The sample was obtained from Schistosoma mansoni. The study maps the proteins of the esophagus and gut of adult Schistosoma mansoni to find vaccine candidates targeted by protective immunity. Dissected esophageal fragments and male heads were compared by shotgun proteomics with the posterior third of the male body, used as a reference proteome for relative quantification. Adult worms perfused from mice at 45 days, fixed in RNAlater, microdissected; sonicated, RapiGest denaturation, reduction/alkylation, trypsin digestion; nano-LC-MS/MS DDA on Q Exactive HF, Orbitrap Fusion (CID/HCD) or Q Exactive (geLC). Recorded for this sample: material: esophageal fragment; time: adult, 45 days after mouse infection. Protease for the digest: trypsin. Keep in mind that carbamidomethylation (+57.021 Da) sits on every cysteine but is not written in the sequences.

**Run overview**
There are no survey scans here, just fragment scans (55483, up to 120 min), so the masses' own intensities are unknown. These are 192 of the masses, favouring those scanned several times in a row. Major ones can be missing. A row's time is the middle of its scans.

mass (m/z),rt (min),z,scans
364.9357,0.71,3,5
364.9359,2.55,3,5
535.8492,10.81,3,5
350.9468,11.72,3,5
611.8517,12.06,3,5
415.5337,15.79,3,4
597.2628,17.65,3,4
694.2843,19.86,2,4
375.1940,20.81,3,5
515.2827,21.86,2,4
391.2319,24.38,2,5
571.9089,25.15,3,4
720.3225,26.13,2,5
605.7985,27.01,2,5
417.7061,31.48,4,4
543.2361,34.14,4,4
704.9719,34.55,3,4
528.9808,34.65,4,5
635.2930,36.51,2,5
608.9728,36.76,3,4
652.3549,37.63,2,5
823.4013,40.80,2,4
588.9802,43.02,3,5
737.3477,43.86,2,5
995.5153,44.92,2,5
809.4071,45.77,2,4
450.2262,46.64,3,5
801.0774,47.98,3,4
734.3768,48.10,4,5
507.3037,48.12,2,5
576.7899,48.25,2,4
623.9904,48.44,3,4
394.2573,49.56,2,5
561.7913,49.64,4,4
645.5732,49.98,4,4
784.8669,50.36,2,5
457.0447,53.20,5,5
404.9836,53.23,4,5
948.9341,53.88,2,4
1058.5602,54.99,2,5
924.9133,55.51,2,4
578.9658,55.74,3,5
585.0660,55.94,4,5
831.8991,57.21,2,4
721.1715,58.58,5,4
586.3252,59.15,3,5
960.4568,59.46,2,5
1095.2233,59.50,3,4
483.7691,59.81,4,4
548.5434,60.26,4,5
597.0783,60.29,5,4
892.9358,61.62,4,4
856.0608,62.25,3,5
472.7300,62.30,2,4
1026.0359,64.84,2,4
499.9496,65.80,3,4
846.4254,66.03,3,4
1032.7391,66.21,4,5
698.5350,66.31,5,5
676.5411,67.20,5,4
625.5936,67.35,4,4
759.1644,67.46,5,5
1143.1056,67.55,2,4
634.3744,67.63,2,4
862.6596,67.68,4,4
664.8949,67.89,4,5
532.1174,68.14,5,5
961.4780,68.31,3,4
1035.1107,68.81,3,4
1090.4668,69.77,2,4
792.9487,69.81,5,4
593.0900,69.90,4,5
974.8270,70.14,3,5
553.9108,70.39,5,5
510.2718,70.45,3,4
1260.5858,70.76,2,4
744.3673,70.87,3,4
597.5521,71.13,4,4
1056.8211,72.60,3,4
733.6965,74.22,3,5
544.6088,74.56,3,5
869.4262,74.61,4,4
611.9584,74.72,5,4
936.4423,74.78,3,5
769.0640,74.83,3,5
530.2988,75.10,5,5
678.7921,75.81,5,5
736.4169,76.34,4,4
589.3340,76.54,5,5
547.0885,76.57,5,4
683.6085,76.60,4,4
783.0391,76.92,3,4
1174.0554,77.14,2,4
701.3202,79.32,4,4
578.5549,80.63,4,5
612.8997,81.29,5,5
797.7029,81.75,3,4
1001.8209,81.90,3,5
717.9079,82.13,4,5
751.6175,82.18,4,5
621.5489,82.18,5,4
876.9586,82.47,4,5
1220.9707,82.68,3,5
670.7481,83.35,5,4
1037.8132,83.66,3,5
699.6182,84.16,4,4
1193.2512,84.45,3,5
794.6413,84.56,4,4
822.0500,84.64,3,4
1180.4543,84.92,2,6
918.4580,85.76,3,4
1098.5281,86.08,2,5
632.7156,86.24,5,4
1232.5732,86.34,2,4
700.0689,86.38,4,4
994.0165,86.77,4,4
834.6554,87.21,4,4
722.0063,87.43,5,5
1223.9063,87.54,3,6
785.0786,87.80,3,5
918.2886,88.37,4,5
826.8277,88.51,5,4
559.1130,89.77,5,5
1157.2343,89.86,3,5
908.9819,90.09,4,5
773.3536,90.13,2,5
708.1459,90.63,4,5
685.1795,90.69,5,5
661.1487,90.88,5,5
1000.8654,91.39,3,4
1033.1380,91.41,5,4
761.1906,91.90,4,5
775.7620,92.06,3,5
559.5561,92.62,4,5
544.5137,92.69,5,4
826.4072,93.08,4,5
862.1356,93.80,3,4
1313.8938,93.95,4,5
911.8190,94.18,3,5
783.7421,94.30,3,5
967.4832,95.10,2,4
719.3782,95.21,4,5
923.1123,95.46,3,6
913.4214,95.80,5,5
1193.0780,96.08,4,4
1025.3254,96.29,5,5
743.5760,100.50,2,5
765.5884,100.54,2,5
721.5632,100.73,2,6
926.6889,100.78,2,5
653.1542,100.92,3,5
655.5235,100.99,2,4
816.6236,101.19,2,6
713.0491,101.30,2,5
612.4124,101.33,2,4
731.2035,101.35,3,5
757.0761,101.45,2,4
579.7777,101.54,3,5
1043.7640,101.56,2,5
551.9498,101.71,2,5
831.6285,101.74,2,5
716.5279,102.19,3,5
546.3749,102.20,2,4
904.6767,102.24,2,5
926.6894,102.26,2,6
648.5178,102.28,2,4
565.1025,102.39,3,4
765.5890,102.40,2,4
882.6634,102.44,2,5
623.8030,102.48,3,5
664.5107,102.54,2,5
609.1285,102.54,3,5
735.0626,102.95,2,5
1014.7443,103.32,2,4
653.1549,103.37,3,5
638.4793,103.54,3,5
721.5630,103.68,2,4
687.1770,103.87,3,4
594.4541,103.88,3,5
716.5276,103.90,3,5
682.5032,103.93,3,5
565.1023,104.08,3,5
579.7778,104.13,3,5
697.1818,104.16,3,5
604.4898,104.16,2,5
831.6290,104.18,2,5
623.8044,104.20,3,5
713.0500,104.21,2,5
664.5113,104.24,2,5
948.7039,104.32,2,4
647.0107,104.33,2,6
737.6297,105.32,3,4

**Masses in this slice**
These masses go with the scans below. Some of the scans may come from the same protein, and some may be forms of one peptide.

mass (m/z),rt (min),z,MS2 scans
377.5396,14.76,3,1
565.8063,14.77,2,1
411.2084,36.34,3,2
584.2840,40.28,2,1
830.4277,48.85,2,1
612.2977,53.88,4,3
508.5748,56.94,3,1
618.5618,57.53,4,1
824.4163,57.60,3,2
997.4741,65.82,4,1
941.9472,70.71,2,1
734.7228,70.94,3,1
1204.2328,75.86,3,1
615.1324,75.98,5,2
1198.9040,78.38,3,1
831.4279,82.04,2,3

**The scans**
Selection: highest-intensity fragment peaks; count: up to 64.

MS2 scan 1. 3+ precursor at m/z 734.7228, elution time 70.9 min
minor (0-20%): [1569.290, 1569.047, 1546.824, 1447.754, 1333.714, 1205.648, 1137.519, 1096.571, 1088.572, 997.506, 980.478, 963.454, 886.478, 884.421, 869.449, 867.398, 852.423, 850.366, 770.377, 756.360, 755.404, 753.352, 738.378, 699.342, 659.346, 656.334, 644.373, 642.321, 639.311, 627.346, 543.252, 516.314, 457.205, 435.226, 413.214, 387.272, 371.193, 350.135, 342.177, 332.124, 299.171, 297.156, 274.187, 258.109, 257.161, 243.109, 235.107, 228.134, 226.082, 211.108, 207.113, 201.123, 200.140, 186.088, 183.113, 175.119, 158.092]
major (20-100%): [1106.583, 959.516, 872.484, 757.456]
Sequences that fit:
1. INANKDVNQVFSDIQELVR [firm]
From: Adenylate kinase 2 (Smp_061940, A0A3Q0KGQ7)
Fragment annotation: 175.119 y_1, 274.187 y_2, 387.272 y_3, 516.314 y_4, 644.373 y_5, 757.456 y_6, 872.484 y_7, 959.516 y_8, 1106.583 y_9, 1205.648 y_10, 1333.714 y_11, 1447.754 y_12, 1546.824 y_13, 228.134 b_2, 299.171 b_3, 413.214 b_4, 656.334 b_6, 755.404 b_7, 869.449 b_8, 435.226 b_8++, 997.506 b_9, 1096.571 b_10, 158.092 y_1-NH3, 257.161 y_2-NH3, 627.346 y_5-NH3, 1088.572 y_9-H2O, 886.478 y_15-H2O++, 211.108 b_2-NH3, 639.311 b_6-NH3, 738.378 b_7-NH3, 852.423 b_8-NH3, 980.478 b_9-NH3, 200.140 a_2, 186.088 internal NA, 207.113 internal FS-CO, 235.107 internal FS, 243.109 internal NQ, 258.109 internal QE, 332.124 internal FSD-H2O, 342.177 internal VNQ, 350.135 internal FSD, 371.193 internal IQE, 457.205 internal DVNQ

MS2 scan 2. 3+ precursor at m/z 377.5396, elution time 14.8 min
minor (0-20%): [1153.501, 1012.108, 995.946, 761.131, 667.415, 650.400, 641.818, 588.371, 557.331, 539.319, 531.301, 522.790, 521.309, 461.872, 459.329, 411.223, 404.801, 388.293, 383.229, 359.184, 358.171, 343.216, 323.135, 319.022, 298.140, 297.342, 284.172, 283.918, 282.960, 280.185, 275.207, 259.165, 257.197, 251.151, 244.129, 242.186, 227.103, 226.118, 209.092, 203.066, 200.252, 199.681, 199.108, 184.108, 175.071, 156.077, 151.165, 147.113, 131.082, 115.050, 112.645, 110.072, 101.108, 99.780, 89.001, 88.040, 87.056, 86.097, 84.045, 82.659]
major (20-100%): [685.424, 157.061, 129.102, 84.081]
Sequences that fit:
1. SDDKPEALKK [firm]
From: Adenylate kinase 2 (Smp_061940, A0A3Q0KGQ7)
Fragment annotation: 147.113 y_1, 275.207 y_2, 388.293 y_3, 459.329 y_4, 588.371 y_5, 685.424 y_6, 343.216 y_6++, 203.066 b_2, 129.102 y_1-H2O, 257.197 y_2-H2O, 667.415 y_6-H2O, 175.071 a_2, 298.140 internal PEA, 411.223 internal PEAL, 539.319 internal PEALK, 84.045 imm E-H2O, 84.081 imm K-NH3, 86.097 imm L/I, 88.040 imm D, 101.108 imm K

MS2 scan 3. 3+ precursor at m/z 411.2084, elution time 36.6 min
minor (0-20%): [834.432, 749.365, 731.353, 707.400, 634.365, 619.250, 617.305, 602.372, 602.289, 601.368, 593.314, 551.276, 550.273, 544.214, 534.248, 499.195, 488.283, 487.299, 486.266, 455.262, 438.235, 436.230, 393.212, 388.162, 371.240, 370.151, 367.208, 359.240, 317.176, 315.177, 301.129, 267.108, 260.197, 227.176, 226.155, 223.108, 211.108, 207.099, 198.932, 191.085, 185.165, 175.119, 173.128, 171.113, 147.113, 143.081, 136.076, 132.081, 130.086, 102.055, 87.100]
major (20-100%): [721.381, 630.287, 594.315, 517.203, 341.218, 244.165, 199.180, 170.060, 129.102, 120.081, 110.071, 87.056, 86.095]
Sequences that fit:
1. SYHELFNPPK [firm]
From: Adenylate kinase 2 (Smp_061940, A0A3Q0KGQ7)
Fragment annotation: 147.113 y_1, 244.165 y_2, 341.218 y_3, 171.113 y_3++, 455.262 y_4, 388.162 b_3, 517.203 b_4, 630.287 b_5, 129.102 y_1-H2O, 130.086 y_1-NH3, 226.155 y_2-H2O, 438.235 y_4-NH3, 370.151 b_3-H2O, 499.195 b_4-H2O, 534.248 b_9-H2O++, 223.108 a_2, 602.289 a_5, 267.108 internal HE, 301.129 internal YH, 86.095 imm L/I, 87.056 imm N, 102.055 imm E, 110.071 imm H, 120.081 imm F, 136.076 imm Y

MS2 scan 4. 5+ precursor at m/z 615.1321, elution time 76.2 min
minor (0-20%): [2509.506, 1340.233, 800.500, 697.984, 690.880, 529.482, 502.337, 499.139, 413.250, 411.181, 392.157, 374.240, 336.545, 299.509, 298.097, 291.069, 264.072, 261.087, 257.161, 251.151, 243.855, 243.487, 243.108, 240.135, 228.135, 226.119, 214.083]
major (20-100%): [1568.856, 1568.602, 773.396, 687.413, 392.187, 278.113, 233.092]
Sequences that fit:
1. YNICHLSTGDILRAIIASGSELGQKVQK [tentative]
From: Adenylate kinase 2 (Smp_061940, A0A3Q0KGQ7), if the peptide is right
Fragment annotation: 374.240 y_3, 502.337 y_4, 687.413 y_6, 800.500 y_7, 278.113 b_2, 257.161 y_2-H2O, 261.087 b_2-NH3, 392.187 b_6-H2O++, 411.181 internal ICH, 413.250 internal GQKV

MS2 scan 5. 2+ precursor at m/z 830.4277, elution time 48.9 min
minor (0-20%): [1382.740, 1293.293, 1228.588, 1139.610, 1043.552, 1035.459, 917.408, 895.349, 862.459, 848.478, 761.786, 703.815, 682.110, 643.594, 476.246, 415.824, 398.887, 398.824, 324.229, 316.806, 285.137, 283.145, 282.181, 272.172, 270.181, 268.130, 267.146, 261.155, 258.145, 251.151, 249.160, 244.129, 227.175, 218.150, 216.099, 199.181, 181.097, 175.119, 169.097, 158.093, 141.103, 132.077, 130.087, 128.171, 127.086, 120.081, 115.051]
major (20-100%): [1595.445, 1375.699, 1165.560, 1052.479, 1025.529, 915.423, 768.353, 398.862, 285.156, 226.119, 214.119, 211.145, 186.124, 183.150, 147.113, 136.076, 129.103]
Sequences that fit:
1. NVAPILHFYESQNK [firm]
From: Adenylate kinase 2 (Smp_061940, A0A3Q0KGQ7)
Fragment annotation: 147.113 y_1, 261.155 y_2, 476.246 y_4, 768.353 y_6, 915.423 y_7, 1052.479 y_8, 1165.560 y_9, 1375.699 y_11, 214.119 b_2, 285.156 b_3, 129.103 y_1-H2O, 130.087 y_1-NH3, 244.129 y_2-NH3, 1035.459 y_8-NH3, 267.146 b_3-H2O, 268.130 b_3-NH3, 186.124 a_2, 141.103 internal AP-CO, 169.097 internal AP, 183.150 internal PI-CO, 199.181 internal IL-CO, 211.145 internal PI, 216.099 internal SQ, 227.175 internal IL, 251.151 internal LH, 282.181 internal API, 285.137 internal HF, 324.229 internal PIL, 120.081 imm F, 136.076 imm Y

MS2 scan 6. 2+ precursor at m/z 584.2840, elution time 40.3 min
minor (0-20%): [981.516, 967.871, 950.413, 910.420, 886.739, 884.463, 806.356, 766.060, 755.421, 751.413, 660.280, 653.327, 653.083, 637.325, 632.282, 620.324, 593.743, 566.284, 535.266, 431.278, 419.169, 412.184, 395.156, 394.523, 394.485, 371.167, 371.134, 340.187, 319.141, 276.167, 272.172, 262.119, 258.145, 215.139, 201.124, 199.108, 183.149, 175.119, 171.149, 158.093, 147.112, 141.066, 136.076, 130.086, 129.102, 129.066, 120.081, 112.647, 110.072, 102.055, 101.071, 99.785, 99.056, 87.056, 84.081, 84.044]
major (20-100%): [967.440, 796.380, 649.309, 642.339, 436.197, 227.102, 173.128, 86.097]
Sequences that fit:
1. SLGNFNVCTR [firm]
From: Fumarate hydratase (Smp_158240, A0A3Q0KQY7)
Fragment annotation: 175.119 y_1, 276.167 y_2, 436.197 y_3, 535.266 y_4, 649.309 y_5, 796.380 y_6, 910.420 y_7, 967.440 y_8, 201.124 b_2, 258.145 b_3, 158.093 y_1-NH3, 419.169 y_3-NH3, 632.282 y_5-NH3, 950.413 y_8-NH3, 173.128 a_2, 262.119 internal NF, 319.141 internal GNF, 86.097 imm L/I, 87.056 imm N, 120.081 imm F
Another precursor seems to contribute: ANPEIPICPR, charge 2, m/z 583.80; its peaks: 272.172 y_2, 412.184 b_4, 642.339 y_5, 755.421 y_6, 884.463 y_7, 981.516 y_8

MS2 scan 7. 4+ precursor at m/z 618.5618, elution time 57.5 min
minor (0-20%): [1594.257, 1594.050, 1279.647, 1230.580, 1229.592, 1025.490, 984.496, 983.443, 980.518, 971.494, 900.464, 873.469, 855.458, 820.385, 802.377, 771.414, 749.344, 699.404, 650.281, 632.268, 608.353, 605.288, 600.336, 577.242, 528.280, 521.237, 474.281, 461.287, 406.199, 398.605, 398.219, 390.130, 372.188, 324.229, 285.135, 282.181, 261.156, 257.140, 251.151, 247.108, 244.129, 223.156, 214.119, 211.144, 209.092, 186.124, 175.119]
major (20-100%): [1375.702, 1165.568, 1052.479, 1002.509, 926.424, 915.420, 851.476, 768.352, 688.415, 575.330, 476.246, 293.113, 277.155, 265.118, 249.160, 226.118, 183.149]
Relative to scan 5, the neutral mass is about 811.38 Da heavier. Recurring here: scan 5's y_2, y_4, y_6, y_7, y_8, y_9 and y_11. Moved by the same mass: that scan's b_2 to 1025.490 (b_8 here).
Sequences that fit:
1. LYEYDKNVAPILHFYESQNK [firm]
From: Adenylate kinase 2 (Smp_061940, A0A3Q0KGQ7)
Fragment annotation: 261.156 y_2, 476.246 y_4, 605.288 y_5, 768.352 y_6, 915.420 y_7, 1052.479 y_8, 1165.568 y_9, 1375.702 y_11, 277.155 b_2, 406.199 b_3, 926.424 b_7, 1025.490 b_8, 244.129 y_2-NH3, 372.188 y_3-NH3, 249.160 a_2, 183.149 internal PI-CO, 186.124 internal NV-CO, 211.144 internal PI, 214.119 internal NV, 223.156 internal LH-CO, 251.151 internal LH, 257.140 internal HF-CO, 265.118 internal YE-CO, 282.181 internal API, 285.135 internal HF, 293.113 internal YE, 324.229 internal PIL, 398.219 internal LHF, 461.287 internal PILH, 521.237 internal YDKN, 577.242 internal HFYE, 608.353 internal PILHF, 771.414 internal PILHFY
Another precursor seems to contribute: KLQETVSSEYITWLR, charge 3, m/z 618.33; its peaks: 175.119 y_1, 474.281 y_3, 575.330 y_4, 600.336 b_5, 688.415 y_5, 699.404 b_6, 851.476 y_6, 873.469 b_8, 980.518 y_7, 1002.509 b_9

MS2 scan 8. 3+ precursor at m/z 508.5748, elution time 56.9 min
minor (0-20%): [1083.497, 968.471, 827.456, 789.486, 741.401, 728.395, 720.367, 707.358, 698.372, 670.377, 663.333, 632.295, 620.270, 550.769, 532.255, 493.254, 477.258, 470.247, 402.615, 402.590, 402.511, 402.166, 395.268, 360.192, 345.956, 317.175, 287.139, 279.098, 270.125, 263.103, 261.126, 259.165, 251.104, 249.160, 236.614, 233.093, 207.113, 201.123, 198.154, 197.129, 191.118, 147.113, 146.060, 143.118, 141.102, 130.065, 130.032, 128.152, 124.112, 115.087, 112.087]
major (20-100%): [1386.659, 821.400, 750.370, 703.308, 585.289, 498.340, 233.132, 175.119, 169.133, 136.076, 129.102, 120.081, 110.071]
Sequences that fit:
1. M[Oxidation]LYDFASWYRR [good]
From: Adenylate kinase 2 (Smp_061940, A0A3Q0KGQ7)
Fragment annotation: 175.119 y_1, 493.254 y_7++, 550.769 y_8++, 632.295 y_9++, 261.126 b_2, 477.258 y_3-NH3, 663.333 y_4-NH3, 750.370 y_5-NH3, 821.400 y_6-NH3, 968.471 y_7-NH3, 1083.497 y_8-NH3, 197.129 b_2-CH4SO, 360.192 b_3-CH4SO, 233.132 a_2, 251.104 internal YD-CO, 263.103 internal DF, 279.098 internal YD, 112.087 imm R-NH3, 120.081 imm F, 136.076 imm Y
Another precursor seems to contribute: RQWNLVDDPLLR, charge 3, m/z 508.95; its peaks: 498.340 y_4, 585.289 b_4, 698.372 b_5, 728.395 y_6

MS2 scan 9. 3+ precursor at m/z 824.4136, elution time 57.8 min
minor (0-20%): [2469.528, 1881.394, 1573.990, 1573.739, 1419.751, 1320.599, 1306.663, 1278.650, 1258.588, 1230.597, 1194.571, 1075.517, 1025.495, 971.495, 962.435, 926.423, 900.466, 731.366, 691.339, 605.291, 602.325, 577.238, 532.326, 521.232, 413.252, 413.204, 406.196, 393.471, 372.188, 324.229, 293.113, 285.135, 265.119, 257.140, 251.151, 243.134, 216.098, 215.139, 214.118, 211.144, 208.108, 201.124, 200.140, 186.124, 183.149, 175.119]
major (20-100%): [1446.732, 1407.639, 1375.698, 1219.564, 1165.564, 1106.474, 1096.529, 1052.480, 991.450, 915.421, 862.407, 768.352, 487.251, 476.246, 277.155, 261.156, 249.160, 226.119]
Same neutral mass as scan 7, at another charge and at about the same time. Recurring here: that scan's y_2, y_4, y_5, y_6, y_7, y_8, y_9 and y_11.
Sequences that fit:
1. LYEYDKNVAPILHFYESQNK [firm]
From: Adenylate kinase 2 (Smp_061940, A0A3Q0KGQ7)
Fragment annotation: 261.156 y_2, 476.246 y_4, 605.291 y_5, 768.352 y_6, 915.421 y_7, 1052.480 y_8, 1165.564 y_9, 1278.650 y_10, 1375.698 y_11, 1446.732 y_12, 277.155 b_2, 406.196 b_3, 926.423 b_7, 1025.495 b_8, 1096.529 b_9, 1306.663 b_11, 1419.751 b_12, 372.188 y_3-NH3, 249.160 a_2, 183.149 internal PI-CO, 186.124 internal NV-CO, 211.144 internal PI, 214.118 internal NV, 216.098 internal SQ, 251.151 internal LH, 257.140 internal HF-CO, 265.119 internal YE-CO, 285.135 internal HF, 293.113 internal YE, 324.229 internal PIL, 413.252 internal KNVA, 521.232 internal YDKN, 577.238 internal HFYE
Another precursor seems to contribute: LESTLDEMEENLAR, charge 2, m/z 825.38; its peaks: 175.119 y_1, 243.134 b_2, 602.325 y_5, 731.366 y_6, 862.407 y_7, 991.450 y_8, 1106.474 y_9, 1219.564 y_10, 1407.639 y_12

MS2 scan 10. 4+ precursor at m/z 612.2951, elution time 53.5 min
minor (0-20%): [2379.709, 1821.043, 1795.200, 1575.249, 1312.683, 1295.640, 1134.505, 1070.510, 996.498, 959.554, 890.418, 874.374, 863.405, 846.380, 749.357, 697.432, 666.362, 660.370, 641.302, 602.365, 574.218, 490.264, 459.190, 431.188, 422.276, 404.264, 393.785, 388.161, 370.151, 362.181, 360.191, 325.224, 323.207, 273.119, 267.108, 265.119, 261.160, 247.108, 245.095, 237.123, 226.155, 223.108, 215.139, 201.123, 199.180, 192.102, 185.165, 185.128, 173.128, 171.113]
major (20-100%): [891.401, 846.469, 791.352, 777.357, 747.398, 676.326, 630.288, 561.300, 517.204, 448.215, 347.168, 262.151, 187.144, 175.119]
Compared with scan 3, this peptide measures about 1214.55 Da heavier. Recurring here: scan 3's b_3, b_4 and b_5.
Sequences that fit:
1. SYHELFNPPKVPM[Oxidation]VDDITGDR [good]
From: Adenylate kinase 2 (Smp_061940, A0A3Q0KGQ7)
Fragment annotation: 175.119 y_1, 347.168 y_3, 448.215 y_4, 561.300 y_5, 676.326 y_6, 791.352 y_7, 890.418 y_8, 1134.505 y_10, 388.161 b_3, 517.204 b_4, 630.288 b_5, 777.357 b_6, 891.401 b_7, 273.119 y_2-NH3, 431.188 y_4-NH3, 370.151 b_3-H2O, 874.374 b_7-NH3, 1295.640 b_11-NH3, 1070.510 b_19-NH3++, 223.108 a_2, 749.357 a_6, 863.405 a_7, 187.144 internal IT-CO, 215.139 internal IT, 226.155 internal PK, 245.095 internal PM[Oxidation], 261.160 internal LF, 267.108 internal HE, 323.207 internal PPK, 325.224 internal PKV, 422.276 internal PPKV, 459.190 internal PM[Oxidation]VD, 574.218 internal PM[Oxidation]VDD, 666.362 internal PPKVPM[Oxidation]

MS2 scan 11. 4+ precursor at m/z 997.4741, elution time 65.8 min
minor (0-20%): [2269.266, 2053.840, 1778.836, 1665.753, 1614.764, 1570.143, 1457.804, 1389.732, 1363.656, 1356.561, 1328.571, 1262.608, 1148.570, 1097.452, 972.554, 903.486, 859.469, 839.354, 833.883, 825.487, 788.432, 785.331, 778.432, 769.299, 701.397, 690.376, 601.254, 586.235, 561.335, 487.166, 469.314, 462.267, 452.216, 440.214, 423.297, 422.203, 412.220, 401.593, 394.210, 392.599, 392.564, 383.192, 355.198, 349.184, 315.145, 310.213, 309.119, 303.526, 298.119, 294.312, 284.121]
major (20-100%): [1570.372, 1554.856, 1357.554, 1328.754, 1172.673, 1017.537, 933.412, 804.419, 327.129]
Sequences that fit:
1. EVYHGQHDNEFPLVIWQTGSGTQTNMNVNEVLSSR [good]
From: Fumarate hydratase (Smp_158240, A0A3Q0KQY7)
Fragment annotation: 349.184 y_3, 462.267 y_4, 561.335 y_5, 690.376 y_6, 804.419 y_7, 903.486 y_8, 1017.537 y_9, 1148.570 y_10, 1262.608 y_11, 1363.656 y_12, 1356.561 b_11, 1665.753 b_14, 1778.836 b_15, 1328.571 a_11, 310.213 internal PLV, 423.297 internal PLVI, 1357.554 b_11 isotope

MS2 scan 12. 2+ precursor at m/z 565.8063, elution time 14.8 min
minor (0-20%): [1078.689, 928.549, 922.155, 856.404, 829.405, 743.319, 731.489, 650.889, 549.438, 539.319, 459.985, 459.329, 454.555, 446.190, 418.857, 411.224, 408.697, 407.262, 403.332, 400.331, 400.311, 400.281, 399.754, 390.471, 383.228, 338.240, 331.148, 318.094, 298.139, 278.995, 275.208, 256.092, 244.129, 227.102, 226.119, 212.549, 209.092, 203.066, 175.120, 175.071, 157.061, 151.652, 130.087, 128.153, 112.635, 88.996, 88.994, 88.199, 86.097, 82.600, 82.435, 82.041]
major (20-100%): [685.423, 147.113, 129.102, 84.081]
The same neutral mass as scan 2, at another charge and at about the same time. The peaks in common include that scan's b_2, y_1, y_2, y_4 and y_6.
Sequences that fit:
1. SDDKPEALKK [firm]
From: Adenylate kinase 2 (Smp_061940, A0A3Q0KGQ7)
Fragment annotation: 147.113 y_1, 275.208 y_2, 459.329 y_4, 685.423 y_6, 407.262 y_7++, 928.549 y_8, 203.066 b_2, 318.094 b_3, 446.190 b_4, 743.319 b_7, 856.404 b_8, 129.102 y_1-H2O, 130.087 y_1-NH3, 175.071 a_2, 298.139 internal PEA, 411.224 internal PEAL, 539.319 internal PEALK, 84.081 imm K-NH3, 86.097 imm L/I

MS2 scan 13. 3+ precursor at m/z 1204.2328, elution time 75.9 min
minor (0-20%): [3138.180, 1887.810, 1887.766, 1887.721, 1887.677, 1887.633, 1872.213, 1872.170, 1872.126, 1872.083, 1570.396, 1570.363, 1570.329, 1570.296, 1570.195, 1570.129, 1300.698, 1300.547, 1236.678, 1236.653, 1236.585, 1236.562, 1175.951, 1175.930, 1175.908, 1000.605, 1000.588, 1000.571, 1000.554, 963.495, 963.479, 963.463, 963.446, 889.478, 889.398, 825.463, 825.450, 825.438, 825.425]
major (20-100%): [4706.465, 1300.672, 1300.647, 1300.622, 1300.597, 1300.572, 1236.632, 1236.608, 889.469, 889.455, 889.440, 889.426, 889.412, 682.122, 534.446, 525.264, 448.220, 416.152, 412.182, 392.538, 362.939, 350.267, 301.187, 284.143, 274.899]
Sequences that fit:
1. LSNDFCLLSSGPNCGLSEFVLPANEPGSSIM[Oxidation]PGK [tentative]
From: Fumarate hydratase (Smp_158240, A0A3Q0KQY7), if the peptide is right
Fragment annotation: 301.187 y_3, 448.220 y_4, 889.440 y_9, 1300.622 y_13, 963.463 b_8, 825.450 y_9-CH4SO, 412.182 b_4-H2O

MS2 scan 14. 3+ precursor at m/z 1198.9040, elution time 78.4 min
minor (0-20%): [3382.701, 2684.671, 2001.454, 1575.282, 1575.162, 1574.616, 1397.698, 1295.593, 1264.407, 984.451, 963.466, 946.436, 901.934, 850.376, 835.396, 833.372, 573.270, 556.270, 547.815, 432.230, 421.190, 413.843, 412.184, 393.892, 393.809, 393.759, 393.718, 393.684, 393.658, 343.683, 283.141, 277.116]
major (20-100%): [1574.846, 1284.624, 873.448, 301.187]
Sequences that fit:
1. LSNDFCLLSSGPNCGLSEFVLPANEPGSSIMPGK [tentative]
From: Fumarate hydratase (Smp_158240, A0A3Q0KQY7), if the peptide is right
Fragment annotation: 301.187 y_3, 432.230 y_4, 873.448 y_9, 1284.624 y_13, 1397.698 y_14, 850.376 b_7, 963.466 b_8, 412.184 b_4-H2O, 946.436 b_8-NH3, 277.116 internal EF, 283.141 internal PAN, 421.190 internal FCL, 573.270 internal PGSSIM

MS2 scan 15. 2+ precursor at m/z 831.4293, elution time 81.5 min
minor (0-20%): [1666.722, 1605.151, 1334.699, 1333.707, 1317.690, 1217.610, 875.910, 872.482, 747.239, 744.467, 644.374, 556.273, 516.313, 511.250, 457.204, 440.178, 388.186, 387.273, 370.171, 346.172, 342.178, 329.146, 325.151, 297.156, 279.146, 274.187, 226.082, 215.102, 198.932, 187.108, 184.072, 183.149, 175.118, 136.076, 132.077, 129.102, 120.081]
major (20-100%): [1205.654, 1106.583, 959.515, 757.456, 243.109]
Relative to scan 1, this peptide measures about 540.30 Da lighter. Shared peaks include that scan's y_4, y_5, y_6, y_7, y_8, y_9, y_10 and y_11. Moved by the same mass: scan 1's b_7 to 215.102 (b_2 here), b_8 to 329.146 (b_3 here), b_9 to 457.204 (b_4 here), b_10 to 556.273 (b_5 here).
Sequences that fit:
1. DVNQVFSDIQELVR [firm]
From: Adenylate kinase 2 (Smp_061940, A0A3Q0KGQ7)
Fragment annotation: 175.118 y_1, 274.187 y_2, 387.273 y_3, 516.313 y_4, 644.374 y_5, 757.456 y_6, 872.482 y_7, 959.515 y_8, 1106.583 y_9, 1205.654 y_10, 1333.707 y_11, 215.102 b_2, 329.146 b_3, 457.204 b_4, 556.273 b_5, 440.178 b_4-NH3, 187.108 a_2, 243.109 internal NQ, 342.178 internal VNQ, 120.081 imm F, 1334.699 y_11 isotope

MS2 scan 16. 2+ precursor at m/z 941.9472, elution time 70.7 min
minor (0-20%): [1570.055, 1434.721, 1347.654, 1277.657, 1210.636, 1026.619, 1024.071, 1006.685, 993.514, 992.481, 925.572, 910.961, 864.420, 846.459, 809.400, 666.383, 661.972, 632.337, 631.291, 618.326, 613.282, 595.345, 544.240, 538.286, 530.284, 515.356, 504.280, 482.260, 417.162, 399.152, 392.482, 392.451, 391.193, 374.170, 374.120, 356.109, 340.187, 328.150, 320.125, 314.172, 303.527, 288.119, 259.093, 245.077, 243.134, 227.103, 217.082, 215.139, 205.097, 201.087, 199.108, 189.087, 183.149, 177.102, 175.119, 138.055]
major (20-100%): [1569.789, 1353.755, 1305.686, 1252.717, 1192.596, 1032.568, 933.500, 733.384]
Sequences that fit:
1. GFDEELCVSLTQLTDR [firm]
From: Fumarate hydratase (Smp_158240, A0A3Q0KQY7)
Fragment annotation: 175.119 y_1, 391.193 y_3, 504.280 y_4, 632.337 y_5, 733.384 y_6, 846.459 y_7, 933.500 y_8, 1032.568 y_9, 1192.596 y_10, 1305.686 y_11, 1434.721 y_12, 205.097 b_2, 320.125 b_3, 374.170 y_3-NH3, 177.102 a_2, 215.139 internal LT, 243.134 internal EL, 245.077 internal DE, 259.093 internal EE, 356.109 internal DEE-H2O, 374.120 internal DEE
Another precursor seems to contribute: SEAELTPETPLEAALALK, charge 2, m/z 942.00; its peaks: 217.082 b_2, 288.119 b_3, 417.162 b_4, 515.356 y_5, 631.291 b_6, 925.572 y_9, 1026.619 y_10, 1252.717 y_12, 1353.755 y_13

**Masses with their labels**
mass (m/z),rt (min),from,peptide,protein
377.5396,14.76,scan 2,SDDKPEALKK,Smp_061940
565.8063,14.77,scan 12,SDDKPEALKK,Smp_061940
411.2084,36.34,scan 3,SYHELFNPPK,Smp_061940
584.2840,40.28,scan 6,SLGNFNVCTR,Smp_158240
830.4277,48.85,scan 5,NVAPILHFYESQNK,Smp_061940
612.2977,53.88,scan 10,SYHELFNPPKVPM[Oxidation]VDDITGDR,Smp_061940
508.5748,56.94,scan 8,M[Oxidation]LYDFASWYRR,Smp_061940
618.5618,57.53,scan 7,LYEYDKNVAPILHFYESQNK,Smp_061940
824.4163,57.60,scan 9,LYEYDKNVAPILHFYESQNK,Smp_061940
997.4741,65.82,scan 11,EVYHGQHDNEFPLVIWQTGSGTQTNMNVNEVLSSR,Smp_158240
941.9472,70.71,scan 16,GFDEELCVSLTQLTDR,Smp_158240
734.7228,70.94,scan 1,INANKDVNQVFSDIQELVR,Smp_061940
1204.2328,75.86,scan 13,LSNDFCLLSSGPNCGLSEFVLPANEPGSSIM[Oxidation]PGK (uncertain),"Smp_158240, if the peptide is right"
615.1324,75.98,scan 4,YNICHLSTGDILRAIIASGSELGQKVQK (uncertain),"Smp_061940, if the peptide is right"
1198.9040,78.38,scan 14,LSNDFCLLSSGPNCGLSEFVLPANEPGSSIMPGK (uncertain),"Smp_158240, if the peptide is right"
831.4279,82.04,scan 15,DVNQVFSDIQELVR,Smp_061940

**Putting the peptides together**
- Scans 1, 2, 3, 5, 7, 8, 9, 10, 12 and 15: 8 peptides of Adenylate kinase 2 (Smp_061940, A0A3Q0KGQ7). These scans cover residues 1-11, 155-175, 180-189, 191-210 and 214-232 of its 239 residues. Scan 4 may belong here too.
- Scans 6, 11 and 16: 3 peptides of Fumarate hydratase (Smp_158240, A0A3Q0KQY7). These scans cover residues 34-43, 86-120 and 248-263 of its 488 residues. Scans 13 and 14 may belong here too.